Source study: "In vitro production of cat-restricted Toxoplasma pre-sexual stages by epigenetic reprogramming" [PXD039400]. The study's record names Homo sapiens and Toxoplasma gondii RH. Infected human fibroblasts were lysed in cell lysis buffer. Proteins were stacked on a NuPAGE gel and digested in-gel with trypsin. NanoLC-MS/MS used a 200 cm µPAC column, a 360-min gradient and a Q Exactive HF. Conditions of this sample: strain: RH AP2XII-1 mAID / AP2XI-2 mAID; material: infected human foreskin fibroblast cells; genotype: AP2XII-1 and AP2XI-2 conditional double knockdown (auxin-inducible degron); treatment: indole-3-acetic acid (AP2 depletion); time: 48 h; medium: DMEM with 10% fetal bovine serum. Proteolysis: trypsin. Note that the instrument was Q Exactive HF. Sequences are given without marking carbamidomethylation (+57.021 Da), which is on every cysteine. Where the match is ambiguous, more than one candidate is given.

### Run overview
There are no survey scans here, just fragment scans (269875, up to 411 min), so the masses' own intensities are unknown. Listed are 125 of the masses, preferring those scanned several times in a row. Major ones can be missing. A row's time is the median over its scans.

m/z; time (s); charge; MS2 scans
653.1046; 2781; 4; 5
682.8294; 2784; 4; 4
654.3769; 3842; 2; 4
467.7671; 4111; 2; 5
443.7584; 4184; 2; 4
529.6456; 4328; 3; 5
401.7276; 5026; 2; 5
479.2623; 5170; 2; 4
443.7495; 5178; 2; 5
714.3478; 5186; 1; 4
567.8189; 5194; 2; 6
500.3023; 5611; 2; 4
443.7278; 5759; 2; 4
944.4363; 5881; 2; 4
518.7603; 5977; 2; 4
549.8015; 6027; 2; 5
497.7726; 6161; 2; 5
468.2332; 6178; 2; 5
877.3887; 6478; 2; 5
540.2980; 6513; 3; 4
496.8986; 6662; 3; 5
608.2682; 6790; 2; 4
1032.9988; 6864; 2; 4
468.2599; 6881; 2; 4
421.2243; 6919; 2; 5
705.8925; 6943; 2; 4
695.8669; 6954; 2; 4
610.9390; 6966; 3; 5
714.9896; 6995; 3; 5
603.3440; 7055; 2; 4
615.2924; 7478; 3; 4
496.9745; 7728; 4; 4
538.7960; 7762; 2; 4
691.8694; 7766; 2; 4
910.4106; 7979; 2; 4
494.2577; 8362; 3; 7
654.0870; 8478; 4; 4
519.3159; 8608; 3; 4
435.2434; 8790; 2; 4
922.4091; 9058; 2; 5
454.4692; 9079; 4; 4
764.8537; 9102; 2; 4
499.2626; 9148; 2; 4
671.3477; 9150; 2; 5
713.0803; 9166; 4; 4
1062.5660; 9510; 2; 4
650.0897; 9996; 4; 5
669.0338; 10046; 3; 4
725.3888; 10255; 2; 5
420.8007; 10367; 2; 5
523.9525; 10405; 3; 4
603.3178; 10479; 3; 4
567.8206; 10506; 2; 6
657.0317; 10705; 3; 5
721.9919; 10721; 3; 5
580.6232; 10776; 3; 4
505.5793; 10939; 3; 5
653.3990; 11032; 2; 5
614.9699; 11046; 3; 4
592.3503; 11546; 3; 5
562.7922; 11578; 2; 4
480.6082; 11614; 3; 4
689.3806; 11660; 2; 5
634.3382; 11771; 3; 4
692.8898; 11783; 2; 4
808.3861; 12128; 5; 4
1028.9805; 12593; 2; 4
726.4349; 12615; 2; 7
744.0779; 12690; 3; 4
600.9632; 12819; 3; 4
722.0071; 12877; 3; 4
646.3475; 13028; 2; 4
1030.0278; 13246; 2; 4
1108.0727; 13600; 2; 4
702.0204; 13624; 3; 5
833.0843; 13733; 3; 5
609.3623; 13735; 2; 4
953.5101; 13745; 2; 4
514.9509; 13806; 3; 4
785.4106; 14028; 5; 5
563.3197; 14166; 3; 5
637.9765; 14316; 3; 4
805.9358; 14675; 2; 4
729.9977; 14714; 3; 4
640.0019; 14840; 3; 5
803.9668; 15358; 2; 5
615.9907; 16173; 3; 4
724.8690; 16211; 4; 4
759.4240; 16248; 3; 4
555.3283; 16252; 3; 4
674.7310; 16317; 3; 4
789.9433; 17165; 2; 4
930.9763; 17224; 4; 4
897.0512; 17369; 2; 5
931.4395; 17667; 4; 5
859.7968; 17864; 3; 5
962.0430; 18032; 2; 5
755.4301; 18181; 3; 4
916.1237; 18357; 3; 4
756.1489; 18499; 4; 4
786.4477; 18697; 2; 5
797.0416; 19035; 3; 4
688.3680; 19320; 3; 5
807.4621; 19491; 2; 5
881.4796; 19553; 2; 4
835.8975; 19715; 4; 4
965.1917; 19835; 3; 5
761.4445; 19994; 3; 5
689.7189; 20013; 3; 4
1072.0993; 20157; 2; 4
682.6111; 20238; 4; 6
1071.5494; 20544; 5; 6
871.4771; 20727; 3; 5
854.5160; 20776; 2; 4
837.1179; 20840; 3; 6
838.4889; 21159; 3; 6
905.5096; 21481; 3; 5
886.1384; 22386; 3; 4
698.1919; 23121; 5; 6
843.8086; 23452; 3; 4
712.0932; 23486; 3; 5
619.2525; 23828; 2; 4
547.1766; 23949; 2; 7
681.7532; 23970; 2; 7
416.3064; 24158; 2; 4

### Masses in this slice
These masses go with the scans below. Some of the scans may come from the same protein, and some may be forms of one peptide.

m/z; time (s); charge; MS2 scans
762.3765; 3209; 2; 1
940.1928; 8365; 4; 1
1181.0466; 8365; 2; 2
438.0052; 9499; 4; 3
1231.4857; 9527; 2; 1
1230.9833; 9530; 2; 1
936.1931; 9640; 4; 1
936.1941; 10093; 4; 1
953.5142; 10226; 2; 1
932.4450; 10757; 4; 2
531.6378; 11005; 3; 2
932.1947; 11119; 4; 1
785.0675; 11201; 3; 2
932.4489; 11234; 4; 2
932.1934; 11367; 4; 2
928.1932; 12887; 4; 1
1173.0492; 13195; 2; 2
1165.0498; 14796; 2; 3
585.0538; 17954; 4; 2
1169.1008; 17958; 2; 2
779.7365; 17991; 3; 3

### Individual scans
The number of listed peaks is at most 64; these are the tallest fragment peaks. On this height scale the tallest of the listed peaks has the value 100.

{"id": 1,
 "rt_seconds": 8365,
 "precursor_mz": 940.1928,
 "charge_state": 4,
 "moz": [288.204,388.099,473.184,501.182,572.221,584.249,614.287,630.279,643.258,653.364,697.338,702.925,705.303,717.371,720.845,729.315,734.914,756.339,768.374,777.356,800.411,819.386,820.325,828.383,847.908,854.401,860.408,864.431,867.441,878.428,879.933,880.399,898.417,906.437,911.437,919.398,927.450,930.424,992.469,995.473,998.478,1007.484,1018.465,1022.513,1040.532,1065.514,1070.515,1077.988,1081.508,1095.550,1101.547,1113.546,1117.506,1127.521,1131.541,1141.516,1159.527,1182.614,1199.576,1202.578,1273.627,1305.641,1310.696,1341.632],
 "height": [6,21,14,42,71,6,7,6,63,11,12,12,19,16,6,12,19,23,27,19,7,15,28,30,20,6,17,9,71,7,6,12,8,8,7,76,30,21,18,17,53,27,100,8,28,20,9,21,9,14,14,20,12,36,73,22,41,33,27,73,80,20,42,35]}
Match: AM[Oxidation]LHDIAVMTGGQVVTEETGGSLEDAHQM[Dioxidation]PQMLGR [very low]; AM[Oxidation]LHDIAVMTGGQVVTEETGGSLEDAHQMPQM[Dioxidation]LGR [very low]
Same sequence; the site is what is uncertain.
Source protein: Heat shock protein 60 (BN1205_004250, B9PPQ1, Toxoplasma gondii), if the peptide is right
Interpreted peaks (best match):
* 584.249 = b5
* 697.338 = b6
* 768.374 = b7
* 867.441 = b8
* 930.424 = y17++
* 992.469 = y8
* 998.478 = b9
* 1159.527 = y21++
* 1341.632 = b13

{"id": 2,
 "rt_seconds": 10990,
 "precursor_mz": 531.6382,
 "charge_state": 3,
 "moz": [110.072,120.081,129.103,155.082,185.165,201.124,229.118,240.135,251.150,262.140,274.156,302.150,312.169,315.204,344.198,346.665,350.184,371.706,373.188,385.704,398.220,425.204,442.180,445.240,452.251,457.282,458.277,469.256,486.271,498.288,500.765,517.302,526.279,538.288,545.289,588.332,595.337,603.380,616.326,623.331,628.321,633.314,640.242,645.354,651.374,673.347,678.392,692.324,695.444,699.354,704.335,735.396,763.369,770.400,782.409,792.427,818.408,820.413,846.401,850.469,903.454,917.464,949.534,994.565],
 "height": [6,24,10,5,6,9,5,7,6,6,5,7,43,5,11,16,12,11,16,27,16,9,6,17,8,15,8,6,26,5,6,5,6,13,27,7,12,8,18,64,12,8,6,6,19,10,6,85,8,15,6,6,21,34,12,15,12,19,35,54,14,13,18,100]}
Match: VELEKPFVLLYDK [very high]
Source protein: Heat shock protein 60 (BN1205_004250, B9PPQ1, Toxoplasma gondii)
Interpreted peaks:
* 120.081 = F immonium
* 129.103 = y1-H2O
* 201.124 = a2
* 229.118 = b2
* 262.140 = y2
* 425.204 = y3
* 538.288 = y4
* 651.374 = y5
* 994.565 = y8

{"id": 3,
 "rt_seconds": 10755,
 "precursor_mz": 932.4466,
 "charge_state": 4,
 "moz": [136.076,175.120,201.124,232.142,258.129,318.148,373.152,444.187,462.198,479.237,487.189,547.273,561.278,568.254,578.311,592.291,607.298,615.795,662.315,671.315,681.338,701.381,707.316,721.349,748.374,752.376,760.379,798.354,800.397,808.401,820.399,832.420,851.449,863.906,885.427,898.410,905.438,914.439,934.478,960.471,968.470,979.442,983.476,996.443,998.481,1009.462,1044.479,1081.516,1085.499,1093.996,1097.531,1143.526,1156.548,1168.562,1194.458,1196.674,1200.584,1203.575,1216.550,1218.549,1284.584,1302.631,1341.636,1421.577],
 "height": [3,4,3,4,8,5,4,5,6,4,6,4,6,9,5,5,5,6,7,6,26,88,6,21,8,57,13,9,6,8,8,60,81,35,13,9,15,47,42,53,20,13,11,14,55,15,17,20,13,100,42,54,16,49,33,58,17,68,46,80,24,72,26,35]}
Match: AMLHDIAVM[Oxidation]TGGQVVTEETGGSLEDAHQMPQMLGR isolated at M+1 [very high]
Source protein: Heat shock protein 60 (BN1205_004250, B9PPQ1, Toxoplasma gondii)
Interpreted peaks:
* 175.120 = y1
* 201.124 = internal-VT
* 232.142 = y2
* 318.148 = internal-AVM[Oxidation]
* 568.254 = b5
* 607.298 = b12++
* 662.315 = b13-H2O++
* 671.315 = b13++
* 681.338 = b6
* 701.381 = y6
* 752.376 = b7
* 798.354 = y14-NH3++
* 832.420 = y7
* 851.449 = b8
* 863.906 = y16++
* 885.427 = b17++
* 905.438 = y17-H2O++
* 914.439 = y17++
* 934.478 = b9-CH4SO
* 960.471 = y8
* 998.481 = b9
* 1081.516 = b10-H2O
* 1085.499 = y20-NH3++
* 1093.996 = y20++
* 1097.531 = y9
* 1143.526 = y21++
* 1156.548 = b11
* 1168.562 = y10
* 1341.636 = b13

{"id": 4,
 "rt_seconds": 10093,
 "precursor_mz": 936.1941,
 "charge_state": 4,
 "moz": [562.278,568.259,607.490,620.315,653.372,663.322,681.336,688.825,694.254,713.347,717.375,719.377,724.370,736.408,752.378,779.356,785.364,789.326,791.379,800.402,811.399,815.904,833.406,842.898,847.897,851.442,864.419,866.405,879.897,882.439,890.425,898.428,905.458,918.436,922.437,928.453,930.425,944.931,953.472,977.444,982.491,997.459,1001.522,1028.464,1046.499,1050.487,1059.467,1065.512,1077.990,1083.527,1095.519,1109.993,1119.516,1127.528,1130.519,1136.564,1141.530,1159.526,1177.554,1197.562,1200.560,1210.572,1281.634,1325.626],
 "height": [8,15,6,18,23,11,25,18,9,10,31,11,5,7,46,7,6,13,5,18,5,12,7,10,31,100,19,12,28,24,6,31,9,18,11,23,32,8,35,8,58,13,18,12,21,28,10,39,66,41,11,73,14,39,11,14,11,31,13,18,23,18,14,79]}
Match: AMLHDIAVMTGGQVVTEETGGSLEDAHQM[Oxidation]PQM[Oxidation]LGR [very high]
Source protein: Heat shock protein 60 (BN1205_004250, B9PPQ1, Toxoplasma gondii)
Interpreted peaks:
* 568.259 = b5
* 620.315 = y5
* 653.372 = y6-CH4SO
* 663.322 = b13++
* 681.336 = b6
* 717.375 = y6
* 752.378 = b7
* 779.356 = y13++
* 847.897 = y16-CH4SO++
* 851.442 = b8
* 864.419 = y7
* 879.897 = y16++
* 898.428 = y17-CH4SO++
* 918.436 = y34++++
* 930.425 = y17++
* 982.491 = b9
* 997.459 = y28+++
* 1059.467 = y19++
* 1065.512 = b10-H2O
* 1077.990 = y20-CH4SO++
* 1083.527 = b10
* 1109.993 = y20++
* 1127.528 = y21-CH4SO++
* 1136.564 = y10-CH4SO
* 1159.526 = y21++
* 1197.562 = b12
* 1200.560 = y10
* 1325.626 = b13

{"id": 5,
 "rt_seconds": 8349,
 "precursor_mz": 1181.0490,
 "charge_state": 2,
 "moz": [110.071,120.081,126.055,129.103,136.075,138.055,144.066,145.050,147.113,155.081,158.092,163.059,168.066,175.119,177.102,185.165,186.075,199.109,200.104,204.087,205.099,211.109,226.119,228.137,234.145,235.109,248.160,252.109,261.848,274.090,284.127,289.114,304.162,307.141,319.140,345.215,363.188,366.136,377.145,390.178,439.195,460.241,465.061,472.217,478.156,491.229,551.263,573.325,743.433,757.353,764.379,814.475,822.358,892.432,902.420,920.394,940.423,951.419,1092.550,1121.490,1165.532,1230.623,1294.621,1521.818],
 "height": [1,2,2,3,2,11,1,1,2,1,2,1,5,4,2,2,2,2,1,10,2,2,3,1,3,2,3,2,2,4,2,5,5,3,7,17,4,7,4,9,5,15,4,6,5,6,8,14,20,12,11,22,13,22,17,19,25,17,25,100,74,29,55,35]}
Match: GFNAQTGEYVDM[Oxidation]M[Oxidation]AAGIIDPTK [very high]
Source protein: Heat shock protein 60 (BN1205_004250, B9PPQ1, Toxoplasma gondii)
Interpreted peaks:
* 120.081 = F immonium
* 129.103 = y1-H2O
* 136.075 = Y immonium
* 147.113 = y1
* 177.102 = a2
* 200.104 = internal-AAG
* 205.099 = b2
* 248.160 = y2
* 319.140 = b3
* 345.215 = y3
* 390.178 = b4
* 460.241 = y4
* 573.325 = y5
* 743.433 = y7
* 814.475 = y8
* 1294.621 = y12

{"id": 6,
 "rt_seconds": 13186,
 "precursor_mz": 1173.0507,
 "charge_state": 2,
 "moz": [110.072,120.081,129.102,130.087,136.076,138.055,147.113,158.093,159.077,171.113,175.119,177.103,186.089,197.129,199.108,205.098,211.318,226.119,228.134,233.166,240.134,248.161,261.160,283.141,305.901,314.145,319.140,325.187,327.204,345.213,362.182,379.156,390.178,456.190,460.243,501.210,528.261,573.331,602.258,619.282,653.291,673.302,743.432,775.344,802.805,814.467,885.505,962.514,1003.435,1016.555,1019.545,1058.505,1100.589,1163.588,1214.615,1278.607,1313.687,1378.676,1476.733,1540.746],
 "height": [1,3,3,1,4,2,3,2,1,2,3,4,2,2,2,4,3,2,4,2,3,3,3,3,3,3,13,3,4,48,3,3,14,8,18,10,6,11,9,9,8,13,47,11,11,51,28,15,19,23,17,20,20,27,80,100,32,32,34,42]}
Relative to scan 5, this peptide measures about 16.00 Da lighter. The peaks in common include scan 5's b4, y1, y2, y3, y4, y5, y7 and y8. Shifted by that mass: scan 5's y12 to 1278.607.
Match: GFNAQTGEYVDM[Oxidation]MAAGIIDPTK [high]; GFNAQTGEYVDMM[Oxidation]AAGIIDPTK [very low]
Same sequence; the site is what is uncertain.
Source protein: Heat shock protein 60 (BN1205_004250, B9PPQ1, Toxoplasma gondii)
Interpreted peaks (best match):
* 120.081 = F immonium
* 129.102 = y1-H2O
* 130.087 = y1-NH3
* 136.076 = Y immonium
* 147.113 = y1
* 158.093 = internal-NA-CO
* 159.077 = internal-TG
* 171.113 = internal-GI
* 177.103 = a2
* 186.089 = internal-NA
* 199.108 = internal-PT
* 205.098 = b2
* 248.161 = y2
* 314.145 = internal-NAQ
* 319.140 = b3
* 327.204 = y3-H2O
* 345.213 = y3
* 362.182 = a4
* 390.178 = b4
* 460.243 = y4
* 501.210 = b5-NH3
* 573.331 = y5
* 602.258 = b6-NH3
* 619.282 = b6
* 743.432 = y7
* 814.467 = y8
* 885.505 = y9
* 1016.555 = y10
* 1163.588 = y11
* 1214.615 = y12-CH4SO
* 1278.607 = y12
* 1313.687 = y13-CH4SO
* 1540.746 = y14

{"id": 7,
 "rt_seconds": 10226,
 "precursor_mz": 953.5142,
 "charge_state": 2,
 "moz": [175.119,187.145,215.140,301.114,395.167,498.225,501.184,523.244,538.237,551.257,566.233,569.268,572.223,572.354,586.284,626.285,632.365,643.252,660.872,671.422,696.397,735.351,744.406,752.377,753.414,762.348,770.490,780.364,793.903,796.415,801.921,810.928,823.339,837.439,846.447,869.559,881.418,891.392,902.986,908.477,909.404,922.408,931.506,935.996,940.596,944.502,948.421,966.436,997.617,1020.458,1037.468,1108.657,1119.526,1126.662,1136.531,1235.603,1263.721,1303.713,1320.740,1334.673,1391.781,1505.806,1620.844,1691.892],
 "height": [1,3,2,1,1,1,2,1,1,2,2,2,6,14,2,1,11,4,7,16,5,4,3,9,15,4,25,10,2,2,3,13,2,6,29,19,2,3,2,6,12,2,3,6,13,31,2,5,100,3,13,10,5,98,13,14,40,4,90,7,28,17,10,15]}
Match: TIADNAGHEGAVVVGNLLR [very high]
Source protein: Heat shock protein 60 (BN1205_004250, B9PPQ1, Toxoplasma gondii)
Interpreted peaks:
* 175.119 = y1
* 187.145 = a2
* 215.140 = b2
* 301.114 = internal-ADN
* 395.167 = internal-AGHE
* 498.225 = b5-NH3
* 572.354 = y5
* 586.284 = b6
* 626.285 = b7-NH3
* 632.365 = y12++
* 660.872 = y13++
* 671.422 = y6
* 696.397 = y14++
* 744.406 = y15-H2O++
* 753.414 = y15++
* 762.348 = b8-H2O
* 770.490 = y7
* 780.364 = b8
* 801.921 = y16-H2O++
* 810.928 = y16++
* 837.439 = y17-H2O++
* 846.447 = y17++
* 869.559 = y8
* 881.418 = a9
* 891.392 = b9-H2O
* 902.986 = y18++
* 909.404 = b9
* 940.596 = y9
* 944.502 = parent-H2O++
* 948.421 = b10-H2O
* 966.436 = b10
* 997.617 = y10
* 1037.468 = b11
* 1108.657 = y11-H2O
* 1126.662 = y11
* 1136.531 = b12
* 1235.603 = b13
* 1263.721 = y12
* 1303.713 = y13-NH3
* 1320.740 = y13
* 1334.673 = b14
* 1391.781 = y14
* 1620.844 = y16
* 1691.892 = y17

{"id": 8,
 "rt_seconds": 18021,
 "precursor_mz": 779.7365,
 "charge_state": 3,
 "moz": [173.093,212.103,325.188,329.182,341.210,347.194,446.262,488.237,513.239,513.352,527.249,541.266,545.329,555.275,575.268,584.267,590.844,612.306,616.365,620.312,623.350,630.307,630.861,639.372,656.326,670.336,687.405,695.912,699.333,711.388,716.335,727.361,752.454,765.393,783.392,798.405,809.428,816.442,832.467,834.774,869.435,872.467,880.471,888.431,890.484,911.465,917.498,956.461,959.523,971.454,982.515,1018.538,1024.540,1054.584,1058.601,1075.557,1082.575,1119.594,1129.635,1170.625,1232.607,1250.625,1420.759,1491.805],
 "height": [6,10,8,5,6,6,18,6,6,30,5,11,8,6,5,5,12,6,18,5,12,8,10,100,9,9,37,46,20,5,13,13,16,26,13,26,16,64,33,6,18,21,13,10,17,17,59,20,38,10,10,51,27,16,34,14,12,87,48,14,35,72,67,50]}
Match: TALSDAASVASLMTTTEAAVVEAK [very high]
Source protein: Heat shock protein 60 (BN1205_004250, B9PPQ1, Toxoplasma gondii)
Interpreted peaks:
* 173.093 = b2
* 329.182 = y3-H2O
* 347.194 = y3
* 446.262 = y4
* 488.237 = b5
* 541.266 = b6-H2O
* 545.329 = y5
* 612.306 = b7-H2O
* 616.365 = y6
* 630.307 = b7
* 687.405 = y7
* 699.333 = b8-H2O
* 798.405 = b9-H2O
* 816.442 = y8
* 869.435 = b10-H2O
* 917.498 = y9
* 956.461 = b11-H2O
* 1018.538 = y10
* 1119.594 = y11
* 1232.607 = y12-H2O
* 1250.625 = y12
Probably co-isolated: ATPNLIAIRPADGTEVAGAYAVWLRDELK (4+), giving y8 1058.601, y9 1129.635, y12 1420.759, y13 1491.805

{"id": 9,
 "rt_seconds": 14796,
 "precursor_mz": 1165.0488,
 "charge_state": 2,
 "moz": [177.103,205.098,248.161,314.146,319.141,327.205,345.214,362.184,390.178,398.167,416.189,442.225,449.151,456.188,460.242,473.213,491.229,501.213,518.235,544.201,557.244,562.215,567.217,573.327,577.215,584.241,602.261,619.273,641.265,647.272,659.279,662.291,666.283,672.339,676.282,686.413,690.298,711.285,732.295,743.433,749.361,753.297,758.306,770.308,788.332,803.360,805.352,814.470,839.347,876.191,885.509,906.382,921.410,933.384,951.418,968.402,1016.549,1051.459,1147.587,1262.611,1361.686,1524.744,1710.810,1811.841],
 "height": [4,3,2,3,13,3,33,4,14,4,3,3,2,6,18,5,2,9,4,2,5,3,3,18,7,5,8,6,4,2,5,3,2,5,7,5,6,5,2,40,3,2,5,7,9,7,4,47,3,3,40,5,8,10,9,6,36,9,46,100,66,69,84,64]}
Relative to scan 6, this peptide measures about 16.00 Da lighter. Shared peaks include that scan's y2, y3, y4, y5, y7, y8, y9 and y10. Moved by the same mass: that scan's y11 to 1147.587, y12 to 1262.611, y14 to 1524.744.
Match: GFNAQTGEYVDMMAAGIIDPTK [very high]
Source protein: Heat shock protein 60 (BN1205_004250, B9PPQ1, Toxoplasma gondii)
Interpreted peaks:
* 177.103 = a2
* 205.098 = b2
* 248.161 = y2
* 314.146 = internal-NAQ
* 319.141 = b3
* 327.205 = y3-H2O
* 345.214 = y3
* 362.184 = a4
* 390.178 = b4
* 449.151 = internal-DMMA
* 460.242 = y4
* 501.213 = b5-NH3
* 518.235 = b5
* 573.327 = y5
* 602.261 = b6-NH3
* 659.279 = b7-NH3
* 672.339 = y13-H2O++
* 686.413 = y6
* 743.433 = y7
* 788.332 = b8-NH3
* 805.352 = b8
* 814.470 = y8
* 885.509 = y9
* 1016.549 = y10
* 1147.587 = y11
* 1262.611 = y12
* 1361.686 = y13
* 1524.744 = y14
* 1710.810 = y16

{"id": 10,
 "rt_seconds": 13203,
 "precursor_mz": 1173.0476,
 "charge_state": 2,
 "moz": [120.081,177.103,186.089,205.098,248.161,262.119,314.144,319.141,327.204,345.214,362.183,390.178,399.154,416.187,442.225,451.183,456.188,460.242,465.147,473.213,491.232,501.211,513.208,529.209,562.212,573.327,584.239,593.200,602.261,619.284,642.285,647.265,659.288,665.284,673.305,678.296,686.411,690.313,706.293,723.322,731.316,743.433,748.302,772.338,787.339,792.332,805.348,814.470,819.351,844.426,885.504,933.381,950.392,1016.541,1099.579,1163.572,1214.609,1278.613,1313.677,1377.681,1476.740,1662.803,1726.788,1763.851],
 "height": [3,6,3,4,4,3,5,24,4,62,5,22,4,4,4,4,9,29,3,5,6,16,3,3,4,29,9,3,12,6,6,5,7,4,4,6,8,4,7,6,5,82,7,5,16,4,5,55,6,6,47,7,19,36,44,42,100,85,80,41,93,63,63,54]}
Same precursor as scan 6 and at about the same time. Shared peaks include that scan's y4, y5, y7, y8, y9, y10, y11 and y12.
Match: GFNAQTGEYVDM[Oxidation]MAAGIIDPTK [high]
Source protein: Heat shock protein 60 (BN1205_004250, B9PPQ1, Toxoplasma gondii)
Interpreted peaks:
* 120.081 = F immonium
* 177.103 = a2
* 186.089 = internal-NA
* 205.098 = b2
* 248.161 = y2
* 262.119 = internal-FN
* 314.144 = internal-NAQ
* 319.141 = b3
* 327.204 = y3-H2O
* 345.214 = y3
* 362.183 = a4
* 390.178 = b4
* 451.183 = internal-TGEY
* 460.242 = y4
* 465.147 = internal-DM[Oxidation]MA
* 501.211 = b5-NH3
* 573.327 = y5
* 602.261 = b6-NH3
* 619.284 = b6
* 686.411 = y6
* 743.433 = y7
* 787.339 = b8-H2O
* 805.348 = b8
* 814.470 = y8
* 885.504 = y9
* 1016.541 = y10
* 1099.579 = y11-CH4SO
* 1163.572 = y11
* 1214.609 = y12-CH4SO
* 1278.613 = y12
* 1313.677 = y13-CH4SO
* 1377.681 = y13
* 1476.740 = y14-CH4SO
* 1662.803 = y16-CH4SO
* 1763.851 = y17-CH4SO

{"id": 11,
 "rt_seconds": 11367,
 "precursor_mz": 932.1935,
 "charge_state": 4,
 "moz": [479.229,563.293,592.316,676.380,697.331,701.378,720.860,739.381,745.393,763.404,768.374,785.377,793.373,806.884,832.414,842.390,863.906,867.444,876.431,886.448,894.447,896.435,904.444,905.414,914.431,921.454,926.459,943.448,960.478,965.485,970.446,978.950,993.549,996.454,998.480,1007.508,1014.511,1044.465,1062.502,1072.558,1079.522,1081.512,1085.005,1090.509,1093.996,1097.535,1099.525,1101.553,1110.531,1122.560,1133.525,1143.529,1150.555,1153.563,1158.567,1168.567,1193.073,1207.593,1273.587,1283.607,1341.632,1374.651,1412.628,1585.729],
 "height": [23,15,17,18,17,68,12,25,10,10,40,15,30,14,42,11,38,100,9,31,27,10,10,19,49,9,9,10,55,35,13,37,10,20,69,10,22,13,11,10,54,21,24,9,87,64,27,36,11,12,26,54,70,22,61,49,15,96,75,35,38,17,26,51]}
Match: AM[Oxidation]LHDIAVMTGGQVVTEETGGSLEDAHQMPQMLGR [very high]
Source protein: Heat shock protein 60 (BN1205_004250, B9PPQ1, Toxoplasma gondii)
Interpreted peaks:
* 697.331 = b6
* 701.378 = y6
* 720.860 = b14++
* 768.374 = b7
* 806.884 = y14++
* 832.414 = y7
* 863.906 = y16++
* 867.444 = b8
* 876.431 = b17-H2O++
* 905.414 = y17-H2O++
* 914.431 = y17++
* 943.448 = y8-NH3
* 960.478 = y8
* 970.446 = y18-NH3++
* 978.950 = y18++
* 998.480 = b9
* 1081.512 = b10-H2O
* 1085.005 = y20-H2O++
* 1093.996 = y20++
* 1097.535 = y9
* 1099.525 = b10
* 1143.529 = y21++
* 1168.567 = y10
* 1193.073 = y22++
* 1283.607 = y11
* 1341.632 = b13
* 1374.651 = b27-H2O++
* 1412.628 = y12

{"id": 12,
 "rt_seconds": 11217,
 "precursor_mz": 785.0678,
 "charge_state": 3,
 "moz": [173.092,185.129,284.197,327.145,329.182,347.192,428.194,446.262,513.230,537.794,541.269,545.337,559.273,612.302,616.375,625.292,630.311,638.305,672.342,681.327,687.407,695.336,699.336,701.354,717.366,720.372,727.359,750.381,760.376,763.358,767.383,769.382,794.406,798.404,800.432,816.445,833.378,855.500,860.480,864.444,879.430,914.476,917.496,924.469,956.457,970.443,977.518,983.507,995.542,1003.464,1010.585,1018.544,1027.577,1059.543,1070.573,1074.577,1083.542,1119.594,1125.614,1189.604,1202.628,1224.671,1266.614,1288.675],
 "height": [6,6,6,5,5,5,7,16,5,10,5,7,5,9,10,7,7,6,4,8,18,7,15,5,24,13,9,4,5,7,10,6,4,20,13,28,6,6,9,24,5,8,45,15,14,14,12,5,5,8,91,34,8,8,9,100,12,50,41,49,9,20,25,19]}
Against scan 8, this peptide measures about 15.99 Da heavier. Recurring here: that scan's y4, y5, y6, y7, y8, y9, y10 and y11. Moved by the same mass: that scan's y12 to 1266.614.
Match: TALSDAASVASLM[Oxidation]TTTEAAVVEAK [very high]
Source protein: Heat shock protein 60 (BN1205_004250, B9PPQ1, Toxoplasma gondii)
Interpreted peaks:
* 173.092 = b2
* 329.182 = y3-H2O
* 347.192 = y3
* 446.262 = y4
* 541.269 = b6-H2O
* 545.337 = y5
* 559.273 = b6
* 612.302 = b7-H2O
* 616.375 = y6
* 630.311 = b7
* 687.407 = y7
* 699.336 = b8-H2O
* 769.382 = y15++
* 798.404 = b9-H2O
* 816.445 = y8
* 917.496 = y9
* 924.469 = y19-H2O++
* 956.457 = b11-H2O
* 1018.544 = y10
* 1119.594 = y11
* 1202.628 = y12-CH4SO
* 1266.614 = y12

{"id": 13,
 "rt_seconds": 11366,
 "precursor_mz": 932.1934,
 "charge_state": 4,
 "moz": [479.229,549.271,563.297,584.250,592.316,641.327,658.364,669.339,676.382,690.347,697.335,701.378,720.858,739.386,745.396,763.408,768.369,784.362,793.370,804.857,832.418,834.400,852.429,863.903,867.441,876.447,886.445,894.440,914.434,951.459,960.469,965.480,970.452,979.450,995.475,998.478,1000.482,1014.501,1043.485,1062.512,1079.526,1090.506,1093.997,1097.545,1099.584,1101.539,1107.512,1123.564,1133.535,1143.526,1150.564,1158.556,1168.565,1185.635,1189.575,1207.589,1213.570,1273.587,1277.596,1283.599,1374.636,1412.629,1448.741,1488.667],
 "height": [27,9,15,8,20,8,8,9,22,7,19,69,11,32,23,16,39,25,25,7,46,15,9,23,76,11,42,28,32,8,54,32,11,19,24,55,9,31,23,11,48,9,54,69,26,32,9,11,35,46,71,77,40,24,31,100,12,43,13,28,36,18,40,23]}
The same precursor as scan 11 and at about the same time. Shared peaks include scan 11's y9, y10, y11, y12, y16++, y17++, y20++ and y21++.
Match: AM[Oxidation]LHDIAVMTGGQVVTEETGGSLEDAHQMPQMLGR [very high]
Source protein: Heat shock protein 60 (BN1205_004250, B9PPQ1, Toxoplasma gondii)
Interpreted peaks:
* 549.271 = y9++
* 584.250 = b5
* 669.339 = a6
* 697.335 = b6
* 701.378 = y6
* 720.858 = b14++
* 768.369 = b7
* 832.418 = y7
* 863.903 = y16++
* 867.441 = b8
* 914.434 = y17++
* 960.469 = y8
* 998.478 = b9
* 1000.482 = b19++
* 1043.485 = y19++
* 1093.997 = y20++
* 1097.545 = y9
* 1143.526 = y21++
* 1168.565 = y10
* 1213.570 = b12
* 1283.599 = y11
* 1374.636 = b27-H2O++
* 1412.629 = y12

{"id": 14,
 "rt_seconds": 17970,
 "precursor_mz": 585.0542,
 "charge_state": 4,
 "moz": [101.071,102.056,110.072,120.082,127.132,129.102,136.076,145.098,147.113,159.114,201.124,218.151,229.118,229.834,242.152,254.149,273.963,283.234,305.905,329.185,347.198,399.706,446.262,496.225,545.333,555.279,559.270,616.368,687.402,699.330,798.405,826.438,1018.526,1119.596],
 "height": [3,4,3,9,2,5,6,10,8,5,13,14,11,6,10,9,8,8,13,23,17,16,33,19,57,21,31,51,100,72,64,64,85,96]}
Same neutral mass as scan 8, in a different charge state. The peaks in common include that scan's y3, y4, y5, y6, y7, y10 and y11.
Match: TALSDAASVASLMTTTEAAVVEAK [high]
Source protein: Heat shock protein 60 (BN1205_004250, B9PPQ1, Toxoplasma gondii)
Interpreted peaks:
* 102.056 = E immonium
* 129.102 = y1-H2O
* 145.098 = a2
* 147.113 = y1
* 201.124 = y2-NH3
* 218.151 = y2
* 229.118 = internal-VE
* 242.152 = internal-AAV
* 329.185 = y3-H2O
* 347.198 = y3
* 446.262 = y4
* 545.333 = y5
* 559.270 = b6
* 616.368 = y6
* 687.402 = y7
* 699.330 = b8-H2O
* 798.405 = b9-H2O
* 1018.526 = y10
* 1119.596 = y11

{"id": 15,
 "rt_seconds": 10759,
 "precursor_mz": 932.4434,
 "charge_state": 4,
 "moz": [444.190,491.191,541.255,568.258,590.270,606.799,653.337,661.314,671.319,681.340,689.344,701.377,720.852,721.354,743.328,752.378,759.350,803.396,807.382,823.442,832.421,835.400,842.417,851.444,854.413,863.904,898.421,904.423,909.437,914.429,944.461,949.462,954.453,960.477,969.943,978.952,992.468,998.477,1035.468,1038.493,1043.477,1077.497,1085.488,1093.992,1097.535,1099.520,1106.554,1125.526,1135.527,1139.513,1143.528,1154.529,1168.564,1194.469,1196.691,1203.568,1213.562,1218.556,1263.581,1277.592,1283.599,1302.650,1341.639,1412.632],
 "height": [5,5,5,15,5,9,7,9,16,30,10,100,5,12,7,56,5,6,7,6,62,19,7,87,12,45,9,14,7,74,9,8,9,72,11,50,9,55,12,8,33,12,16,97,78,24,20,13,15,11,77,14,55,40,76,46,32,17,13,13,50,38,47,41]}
Match: AMLHDIAVM[Oxidation]TGGQVVTEETGGSLEDAHQMPQMLGR isolated at M+1 [very high]
Source protein: Heat shock protein 60 (BN1205_004250, B9PPQ1, Toxoplasma gondii)
Interpreted peaks:
* 541.255 = b10-H2O++
* 568.258 = b5
* 671.319 = b13++
* 681.340 = b6
* 701.377 = y6
* 720.852 = b14++
* 721.354 = b14++ iso1
* 752.378 = b7
* 832.421 = y7
* 835.400 = y15++
* 851.444 = b8
* 863.904 = y16++
* 914.429 = y17++
* 960.477 = y8
* 969.943 = y18-H2O++
* 978.952 = y18++
* 998.477 = b9
* 1043.477 = y19++
* 1085.488 = y20-NH3++
* 1093.992 = y20++
* 1097.535 = y9
* 1099.520 = b10
* 1143.528 = y21++
* 1168.564 = y10
* 1213.562 = b12
* 1283.599 = y11
* 1341.639 = b13
* 1412.632 = y12

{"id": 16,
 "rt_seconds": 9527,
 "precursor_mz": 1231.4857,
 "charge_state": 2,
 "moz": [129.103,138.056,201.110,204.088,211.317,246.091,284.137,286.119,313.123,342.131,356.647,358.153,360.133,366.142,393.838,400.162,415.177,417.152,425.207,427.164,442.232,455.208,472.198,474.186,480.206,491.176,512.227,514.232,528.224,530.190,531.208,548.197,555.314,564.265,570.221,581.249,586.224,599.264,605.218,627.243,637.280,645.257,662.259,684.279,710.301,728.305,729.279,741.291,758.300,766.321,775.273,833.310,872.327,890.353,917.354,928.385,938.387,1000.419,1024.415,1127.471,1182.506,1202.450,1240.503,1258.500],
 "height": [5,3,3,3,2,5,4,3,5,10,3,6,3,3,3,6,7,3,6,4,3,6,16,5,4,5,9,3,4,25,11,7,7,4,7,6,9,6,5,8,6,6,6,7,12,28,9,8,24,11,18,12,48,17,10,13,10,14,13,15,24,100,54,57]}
Match: EEKPDEPMGGGMPMGGMGGGMGGMY isolated at M+2 [high]
Source protein: Heat shock protein 60 (BN1205_004250, B9PPQ1, Toxoplasma gondii)
Interpreted peaks:
* 246.091 = internal-MGG
* 313.123 = y2
* 342.131 = internal-PDE
* 400.162 = internal-PMGGG
* 427.164 = y4
* 474.186 = internal-PMGGM
* 531.208 = internal-PMGGGM
* 570.221 = internal-PDEPM
* 581.249 = b5-H2O
* 599.264 = b5
* 627.243 = internal-PDEPMG
* 710.301 = b6-H2O
* 728.305 = b6
* 729.279 = y8
* 938.387 = b8-H2O
* 1127.471 = b11
* 1202.450 = y13
* 1240.503 = b12-H2O
* 1258.500 = b12

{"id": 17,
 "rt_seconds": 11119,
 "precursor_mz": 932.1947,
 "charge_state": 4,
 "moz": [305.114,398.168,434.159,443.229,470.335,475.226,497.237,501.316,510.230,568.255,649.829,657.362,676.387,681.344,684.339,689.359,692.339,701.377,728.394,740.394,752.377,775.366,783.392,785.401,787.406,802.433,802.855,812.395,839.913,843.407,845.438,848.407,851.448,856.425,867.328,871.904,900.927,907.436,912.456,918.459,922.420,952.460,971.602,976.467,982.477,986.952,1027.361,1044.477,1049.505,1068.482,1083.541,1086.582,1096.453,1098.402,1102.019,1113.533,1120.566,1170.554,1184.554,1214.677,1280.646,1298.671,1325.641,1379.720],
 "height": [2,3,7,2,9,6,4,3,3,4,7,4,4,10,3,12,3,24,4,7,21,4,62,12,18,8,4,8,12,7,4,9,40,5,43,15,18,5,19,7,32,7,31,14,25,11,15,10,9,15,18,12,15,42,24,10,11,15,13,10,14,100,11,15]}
Against scan 4, this peptide measures about 16.00 Da lighter. Shared peaks include scan 4's b5, b6, b7, b8, b9, b10 and b13. Moved by the same mass, divided by the ion's charge: scan 4's y6 to 701.377, y7 to 848.407, y10 to 1184.554, y16++ to 871.904, y17++ to 922.420.
Match: AMLHDIAVMTGGQVVTEETGGSLEDAHQM[Oxidation]PQMLGR [high]
Source protein: Heat shock protein 60 (BN1205_004250, B9PPQ1, Toxoplasma gondii)
Interpreted peaks:
* 568.255 = b5
* 681.344 = b6
* 684.339 = y6-NH3
* 701.377 = y6
* 752.377 = b7
* 843.407 = y15++
* 848.407 = y7
* 851.448 = b8
* 871.904 = y16++
* 922.420 = y17++
* 976.467 = y8
* 982.477 = b9
* 986.952 = y18++
* 1049.505 = b21++
* 1083.541 = b10
* 1113.533 = y9
* 1120.566 = y10-CH4SO
* 1184.554 = y10
* 1325.641 = b13

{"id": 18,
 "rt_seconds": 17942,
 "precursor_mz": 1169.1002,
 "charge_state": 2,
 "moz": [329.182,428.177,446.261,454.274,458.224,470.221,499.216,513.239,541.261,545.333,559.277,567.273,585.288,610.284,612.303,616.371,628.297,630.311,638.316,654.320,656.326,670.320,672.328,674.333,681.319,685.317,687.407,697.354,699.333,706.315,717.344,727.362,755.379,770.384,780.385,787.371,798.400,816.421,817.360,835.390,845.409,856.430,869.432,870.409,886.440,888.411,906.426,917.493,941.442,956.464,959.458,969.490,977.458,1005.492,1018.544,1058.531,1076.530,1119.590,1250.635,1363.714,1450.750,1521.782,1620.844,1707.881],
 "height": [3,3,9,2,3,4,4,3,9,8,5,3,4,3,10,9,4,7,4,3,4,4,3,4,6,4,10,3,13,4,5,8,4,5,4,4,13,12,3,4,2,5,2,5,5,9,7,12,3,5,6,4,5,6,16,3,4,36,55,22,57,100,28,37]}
Same neutral mass as scan 8, in a different charge state. Recurring here: that scan's y4, y5, y6, y7, y9, y10, y11 and y12.
Match: TALSDAASVASLMTTTEAAVVEAK [very high]
Source protein: Heat shock protein 60 (BN1205_004250, B9PPQ1, Toxoplasma gondii)
Interpreted peaks:
* 329.182 = y3-H2O
* 446.261 = y4
* 470.221 = b5-H2O
* 541.261 = b6-H2O
* 545.333 = y5
* 559.277 = b6
* 612.303 = b7-H2O
* 616.371 = y6
* 630.311 = b7
* 687.407 = y7
* 699.333 = b8-H2O
* 717.344 = b8
* 798.400 = b9-H2O
* 816.421 = b9
* 869.432 = b10-H2O
* 917.493 = y9
* 956.464 = b11-H2O
* 1018.544 = y10
* 1119.590 = y11
* 1250.635 = y12
* 1363.714 = y13
* 1450.750 = y14
* 1521.782 = y15
* 1620.844 = y16
* 1707.881 = y17

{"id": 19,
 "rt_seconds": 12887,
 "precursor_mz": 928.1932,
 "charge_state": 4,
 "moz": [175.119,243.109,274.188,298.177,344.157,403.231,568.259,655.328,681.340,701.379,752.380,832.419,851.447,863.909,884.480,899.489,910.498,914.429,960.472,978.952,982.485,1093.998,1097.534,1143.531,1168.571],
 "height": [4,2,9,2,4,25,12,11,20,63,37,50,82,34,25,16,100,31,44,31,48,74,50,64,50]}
Against scan 13, this peptide measures about 16.00 Da lighter. Shared peaks include that scan's y7, y8, y9, y10, y16++, y17++, y20++ and y21++. Moved by the same mass: that scan's b5 to 568.259, b6 to 681.340, b7 to 752.380, b8 to 851.447, b9 to 982.485.
Match: AMLHDIAVMTGGQVVTEETGGSLEDAHQMPQMLGR [high]
Source protein: Heat shock protein 60 (BN1205_004250, B9PPQ1, Toxoplasma gondii)
Interpreted peaks:
* 175.119 = y1
* 243.109 = internal-GGQ
* 344.157 = internal-TGGQ
* 568.259 = b5
* 681.340 = b6
* 701.379 = y6
* 752.380 = b7
* 832.419 = y7
* 851.447 = b8
* 863.909 = y16++
* 914.429 = y17++
* 960.472 = y8
* 978.952 = y18++
* 982.485 = b9
* 1093.998 = y20++
* 1097.534 = y9
* 1143.531 = y21++
* 1168.571 = y10

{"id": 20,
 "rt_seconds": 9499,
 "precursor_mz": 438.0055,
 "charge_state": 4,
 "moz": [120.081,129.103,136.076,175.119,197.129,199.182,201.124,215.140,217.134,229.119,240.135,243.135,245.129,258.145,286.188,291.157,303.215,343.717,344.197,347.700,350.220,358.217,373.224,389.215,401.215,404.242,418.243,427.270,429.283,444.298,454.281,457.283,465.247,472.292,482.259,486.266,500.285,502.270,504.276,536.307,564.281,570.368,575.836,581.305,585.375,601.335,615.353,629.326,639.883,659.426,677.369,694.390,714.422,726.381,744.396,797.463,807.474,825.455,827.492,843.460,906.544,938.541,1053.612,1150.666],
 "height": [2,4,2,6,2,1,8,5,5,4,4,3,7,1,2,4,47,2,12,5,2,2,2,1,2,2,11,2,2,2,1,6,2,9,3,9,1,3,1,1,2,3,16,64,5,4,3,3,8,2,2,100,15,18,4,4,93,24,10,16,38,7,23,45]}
Relative to scan 2, this peptide measures about 156.10 Da heavier. The peaks in common include scan 2's b2. Shifted by that mass: scan 2's y2 to 418.243 (y3 here), y3 to 581.305 (y4 here), y4 to 694.390 (y5 here), y5 to 807.474 (y6 here), y8 to 1150.666 (y9 here).
Match: VELEKPFVLLYDKR [very high]
Source protein: Heat shock protein 60 (BN1205_004250, B9PPQ1, Toxoplasma gondii)
Interpreted peaks:
* 120.081 = F immonium
* 136.076 = Y immonium
* 175.119 = y1
* 201.124 = a2
* 215.140 = internal-EL-CO
* 217.134 = internal-PF-CO
* 229.119 = b2
* 240.135 = internal-EK-H2O
* 243.135 = internal-EL
* 245.129 = internal-PF
* 258.145 = internal-EK
* 286.188 = y2-NH3
* 291.157 = y4++
* 303.215 = y2
* 344.197 = internal-PFV
* 347.700 = y5++
* 373.224 = internal-KPF
* 401.215 = y3-NH3
* 404.242 = y6++
* 418.243 = y3
* 457.283 = internal-PFVL
* 472.292 = internal-KPFV
* 502.270 = internal-EKPF
* 564.281 = y4-NH3
* 570.368 = internal-PFVLL
* 575.836 = y9++
* 581.305 = y4
* 639.883 = y10++
* 677.369 = y5-NH3
* 694.390 = y5
* 807.474 = y6
* 843.460 = b7
* 906.544 = y7
* 1053.612 = y8
* 1150.666 = y9

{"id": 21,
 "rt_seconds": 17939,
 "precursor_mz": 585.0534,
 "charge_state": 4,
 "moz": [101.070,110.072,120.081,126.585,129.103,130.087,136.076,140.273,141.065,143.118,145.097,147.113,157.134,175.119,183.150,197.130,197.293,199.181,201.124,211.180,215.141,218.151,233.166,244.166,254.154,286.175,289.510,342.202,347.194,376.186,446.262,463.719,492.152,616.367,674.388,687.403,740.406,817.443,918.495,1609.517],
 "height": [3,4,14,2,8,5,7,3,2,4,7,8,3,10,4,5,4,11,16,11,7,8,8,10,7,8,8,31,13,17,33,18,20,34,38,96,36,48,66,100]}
Same neutral mass as scan 18, at another charge and at about the same time. Recurring here: that scan's y4, y6 and y7.
Match: TALSDAASVASLMTTTEAAVVEAK [high]
Source protein: Heat shock protein 60 (BN1205_004250, B9PPQ1, Toxoplasma gondii)
Interpreted peaks:
* 129.103 = y1-H2O
* 130.087 = y1-NH3
* 145.097 = a2
* 147.113 = y1
* 201.124 = y2-NH3
* 218.151 = y2
* 286.175 = b3
* 347.194 = y3
* 446.262 = y4
* 616.367 = y6
* 687.403 = y7

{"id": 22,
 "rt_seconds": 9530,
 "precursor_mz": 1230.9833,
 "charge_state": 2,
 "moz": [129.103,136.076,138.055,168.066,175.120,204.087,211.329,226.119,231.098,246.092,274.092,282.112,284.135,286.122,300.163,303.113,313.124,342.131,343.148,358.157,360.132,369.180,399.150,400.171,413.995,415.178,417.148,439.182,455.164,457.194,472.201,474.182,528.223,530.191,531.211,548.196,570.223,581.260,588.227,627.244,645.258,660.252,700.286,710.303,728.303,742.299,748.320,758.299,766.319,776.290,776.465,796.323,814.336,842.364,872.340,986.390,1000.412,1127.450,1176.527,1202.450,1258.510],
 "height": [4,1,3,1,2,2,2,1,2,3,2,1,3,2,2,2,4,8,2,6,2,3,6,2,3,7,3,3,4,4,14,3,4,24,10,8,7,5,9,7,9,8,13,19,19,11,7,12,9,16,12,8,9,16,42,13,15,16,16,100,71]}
Match: EEKPDEPMGGGMPMGGMGGGMGGMY isolated at M+1 [low]
Source protein: Heat shock protein 60 (BN1205_004250, B9PPQ1, Toxoplasma gondii), if the peptide is right
Interpreted peaks:
* 136.076 = Y immonium
* 231.098 = a2
* 246.092 = internal-MGG
* 286.122 = internal-PMG
* 303.113 = internal-MGGG
* 313.124 = y2
* 342.131 = internal-PDE
* 369.180 = b3-H2O
* 439.182 = internal-PDEP
* 474.182 = internal-PMGGM
* 570.223 = internal-PDEPM
* 581.260 = b5-H2O
* 627.244 = internal-PDEPMG
* 710.303 = b6-H2O
* 728.303 = b6
* 1127.450 = b11
* 1202.450 = y13
* 1258.510 = b12

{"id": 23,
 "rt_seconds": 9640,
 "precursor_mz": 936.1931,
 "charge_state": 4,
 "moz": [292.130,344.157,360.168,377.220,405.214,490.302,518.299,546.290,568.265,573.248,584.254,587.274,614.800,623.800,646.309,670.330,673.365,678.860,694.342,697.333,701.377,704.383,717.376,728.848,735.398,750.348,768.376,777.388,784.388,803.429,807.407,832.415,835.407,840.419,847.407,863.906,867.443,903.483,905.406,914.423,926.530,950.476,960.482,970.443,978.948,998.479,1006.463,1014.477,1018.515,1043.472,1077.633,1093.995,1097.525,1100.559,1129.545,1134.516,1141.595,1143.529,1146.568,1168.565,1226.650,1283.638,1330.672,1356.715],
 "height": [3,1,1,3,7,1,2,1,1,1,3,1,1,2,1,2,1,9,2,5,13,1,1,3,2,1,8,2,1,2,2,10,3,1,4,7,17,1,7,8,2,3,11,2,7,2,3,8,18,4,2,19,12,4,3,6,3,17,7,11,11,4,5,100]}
Relative to scan 17, this peptide measures about 15.99 Da heavier. Recurring here: scan 17's y6. Moved by the same mass: scan 17's b5 to 584.254, b6 to 697.333, b7 to 768.376, b8 to 867.443.
Match: AM[Oxidation]LHDIAVM[Oxidation]TGGQVVTEETGGSLEDAHQMPQMLGR [very high]
Source protein: Heat shock protein 60 (BN1205_004250, B9PPQ1, Toxoplasma gondii)
Interpreted peaks:
* 344.157 = internal-TGGQ
* 584.254 = b5
* 697.333 = b6
* 701.377 = y6
* 728.848 = b14++
* 750.348 = b7-H2O
* 768.376 = b7
* 832.415 = y7
* 835.407 = y15++
* 863.906 = y16++
* 867.443 = b8
* 905.406 = y17-H2O++
* 914.423 = y17++
* 950.476 = b9-CH4SO
* 960.482 = y8
* 970.443 = y18-NH3++
* 978.948 = y18++
* 1014.477 = b9
* 1043.472 = y19++
* 1093.995 = y20++
* 1097.525 = y9
* 1134.516 = y21-H2O++
* 1143.529 = y21++
* 1168.565 = y10

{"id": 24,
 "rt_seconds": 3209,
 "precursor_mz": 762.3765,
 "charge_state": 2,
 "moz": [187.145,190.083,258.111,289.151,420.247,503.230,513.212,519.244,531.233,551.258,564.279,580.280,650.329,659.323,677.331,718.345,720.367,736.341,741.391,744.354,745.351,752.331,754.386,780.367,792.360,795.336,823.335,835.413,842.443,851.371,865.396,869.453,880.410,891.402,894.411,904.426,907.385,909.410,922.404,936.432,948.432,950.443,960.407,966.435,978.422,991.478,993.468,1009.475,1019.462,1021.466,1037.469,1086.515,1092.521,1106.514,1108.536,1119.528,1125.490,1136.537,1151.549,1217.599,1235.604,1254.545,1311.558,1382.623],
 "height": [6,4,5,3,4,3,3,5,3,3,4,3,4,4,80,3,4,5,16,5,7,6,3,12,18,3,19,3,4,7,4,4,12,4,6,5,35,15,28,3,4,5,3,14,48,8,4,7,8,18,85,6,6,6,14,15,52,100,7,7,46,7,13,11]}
Relative to scan 7, the neutral mass is about 382.28 Da lighter. Recurring here: scan 7's b8, b9, b10, b11, b12 and b13. Moved by the same mass: scan 7's y5 to 190.083 (y2 here), y6 to 289.151 (y3 here).
Match: TIADNAGHEGAVVVGN [moderate]
Source protein: Heat shock protein 60 (BN1205_004250, B9PPQ1, Toxoplasma gondii), if the peptide is right
Interpreted peaks:
* 187.145 = a2
* 190.083 = y2
* 258.111 = internal-EGA
* 289.151 = y3
* 519.244 = b11++
* 659.323 = b14-NH3++
* 780.367 = b8
* 891.402 = b9-H2O
* 909.410 = b9
* 966.435 = b10
* 1009.475 = a11
* 1019.462 = b11-H2O
* 1037.469 = b11
* 1108.536 = a12
* 1136.537 = b12
* 1217.599 = b13-H2O
* 1235.604 = b13

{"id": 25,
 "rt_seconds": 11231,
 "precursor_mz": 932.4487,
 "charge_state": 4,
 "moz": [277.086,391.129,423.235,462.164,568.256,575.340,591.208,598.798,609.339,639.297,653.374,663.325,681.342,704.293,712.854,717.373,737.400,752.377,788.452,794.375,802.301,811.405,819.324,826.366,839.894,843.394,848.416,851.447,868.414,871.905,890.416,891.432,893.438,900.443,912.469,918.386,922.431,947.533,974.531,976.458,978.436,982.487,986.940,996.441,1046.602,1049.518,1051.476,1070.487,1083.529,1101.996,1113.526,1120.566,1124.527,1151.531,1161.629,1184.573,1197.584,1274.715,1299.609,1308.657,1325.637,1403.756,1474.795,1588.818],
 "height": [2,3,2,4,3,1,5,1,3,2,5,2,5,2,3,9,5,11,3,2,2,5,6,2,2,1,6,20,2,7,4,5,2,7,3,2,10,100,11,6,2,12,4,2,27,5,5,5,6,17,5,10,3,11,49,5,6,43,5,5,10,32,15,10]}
Match: AMLHDIAVMTGGQVVTEETGGSLEDAHQMPQM[Oxidation]LGR isolated at M+1 [high]
Source protein: Heat shock protein 60 (BN1205_004250, B9PPQ1, Toxoplasma gondii)
Interpreted peaks:
* 568.256 = b5
* 653.374 = y6-CH4SO
* 663.325 = b13++
* 681.342 = b6
* 712.854 = b14++
* 717.373 = y6
* 752.377 = b7
* 843.394 = y15++
* 848.416 = y7
* 851.447 = b8
* 871.905 = y16++
* 922.431 = y17++
* 978.436 = y18-NH3++
* 982.487 = b9
* 986.940 = y18++
* 1049.518 = b21++
* 1051.476 = y19++
* 1083.529 = b10
* 1101.996 = y20++
* 1113.526 = y9
* 1120.566 = y10-CH4SO
* 1151.531 = y21++
* 1184.573 = y10
* 1197.584 = b12
* 1299.609 = y11
* 1325.637 = b13

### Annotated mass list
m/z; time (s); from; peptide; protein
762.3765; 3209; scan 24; TIADNAGHEGAVVVGN (uncertain); Heat shock protein 60 (B9PPQ1), if the peptide is right
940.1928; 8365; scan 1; AM[Oxidation]LHDIAVMTGGQVVTEETGGSLEDAHQM[Dioxidation]PQMLGR (only a guess); Heat shock protein 60 (B9PPQ1), if the peptide is right
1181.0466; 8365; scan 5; GFNAQTGEYVDM[Oxidation]M[Oxidation]AAGIIDPTK; Heat shock protein 60 (B9PPQ1)
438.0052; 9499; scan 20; VELEKPFVLLYDKR; Heat shock protein 60 (B9PPQ1)
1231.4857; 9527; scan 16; EEKPDEPMGGGMPMGGMGGGMGGMY isolated at M+2; Heat shock protein 60 (B9PPQ1)
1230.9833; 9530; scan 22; EEKPDEPMGGGMPMGGMGGGMGGMY isolated at M+1 (uncertain); Heat shock protein 60 (B9PPQ1), if the peptide is right
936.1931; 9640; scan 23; AM[Oxidation]LHDIAVM[Oxidation]TGGQVVTEETGGSLEDAHQMPQMLGR; Heat shock protein 60 (B9PPQ1)
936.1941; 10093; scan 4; AMLHDIAVMTGGQVVTEETGGSLEDAHQM[Oxidation]PQM[Oxidation]LGR; Heat shock protein 60 (B9PPQ1)
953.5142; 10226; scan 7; TIADNAGHEGAVVVGNLLR; Heat shock protein 60 (B9PPQ1)
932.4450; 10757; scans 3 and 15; AMLHDIAVM[Oxidation]TGGQVVTEETGGSLEDAHQMPQMLGR isolated at M+1; Heat shock protein 60 (B9PPQ1)
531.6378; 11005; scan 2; VELEKPFVLLYDK; Heat shock protein 60 (B9PPQ1)
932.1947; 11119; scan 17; AMLHDIAVMTGGQVVTEETGGSLEDAHQM[Oxidation]PQMLGR; Heat shock protein 60 (B9PPQ1)
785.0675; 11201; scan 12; TALSDAASVASLM[Oxidation]TTTEAAVVEAK; Heat shock protein 60 (B9PPQ1)
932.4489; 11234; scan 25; AMLHDIAVMTGGQVVTEETGGSLEDAHQMPQM[Oxidation]LGR isolated at M+1; Heat shock protein 60 (B9PPQ1)
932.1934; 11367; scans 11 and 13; AM[Oxidation]LHDIAVMTGGQVVTEETGGSLEDAHQMPQMLGR; Heat shock protein 60 (B9PPQ1)
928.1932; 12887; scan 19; AMLHDIAVMTGGQVVTEETGGSLEDAHQMPQMLGR; Heat shock protein 60 (B9PPQ1)
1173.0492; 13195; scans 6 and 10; GFNAQTGEYVDM[Oxidation]MAAGIIDPTK; Heat shock protein 60 (B9PPQ1)
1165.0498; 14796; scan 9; GFNAQTGEYVDMMAAGIIDPTK; Heat shock protein 60 (B9PPQ1)
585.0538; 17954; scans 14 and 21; TALSDAASVASLMTTTEAAVVEAK; Heat shock protein 60 (B9PPQ1)
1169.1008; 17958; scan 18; TALSDAASVASLMTTTEAAVVEAK; Heat shock protein 60 (B9PPQ1)
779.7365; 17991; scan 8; TALSDAASVASLMTTTEAAVVEAK; Heat shock protein 60 (B9PPQ1)

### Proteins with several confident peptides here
- Scans 2, 3, 4, 5, 6, 7, 8, 9, 10, 11, 12, 13, 14, 15, 16, 17, 18, 19, 20, 21, 23 and 25: 7 peptides of Heat shock protein 60 (BN1205_004250, B9PPQ1, Toxoplasma gondii). These scans cover residues 235-248, 309-343, 477-495, 502-523 and 527-575 of its 575 residues. Scans 1, 22 and 24 may belong here too.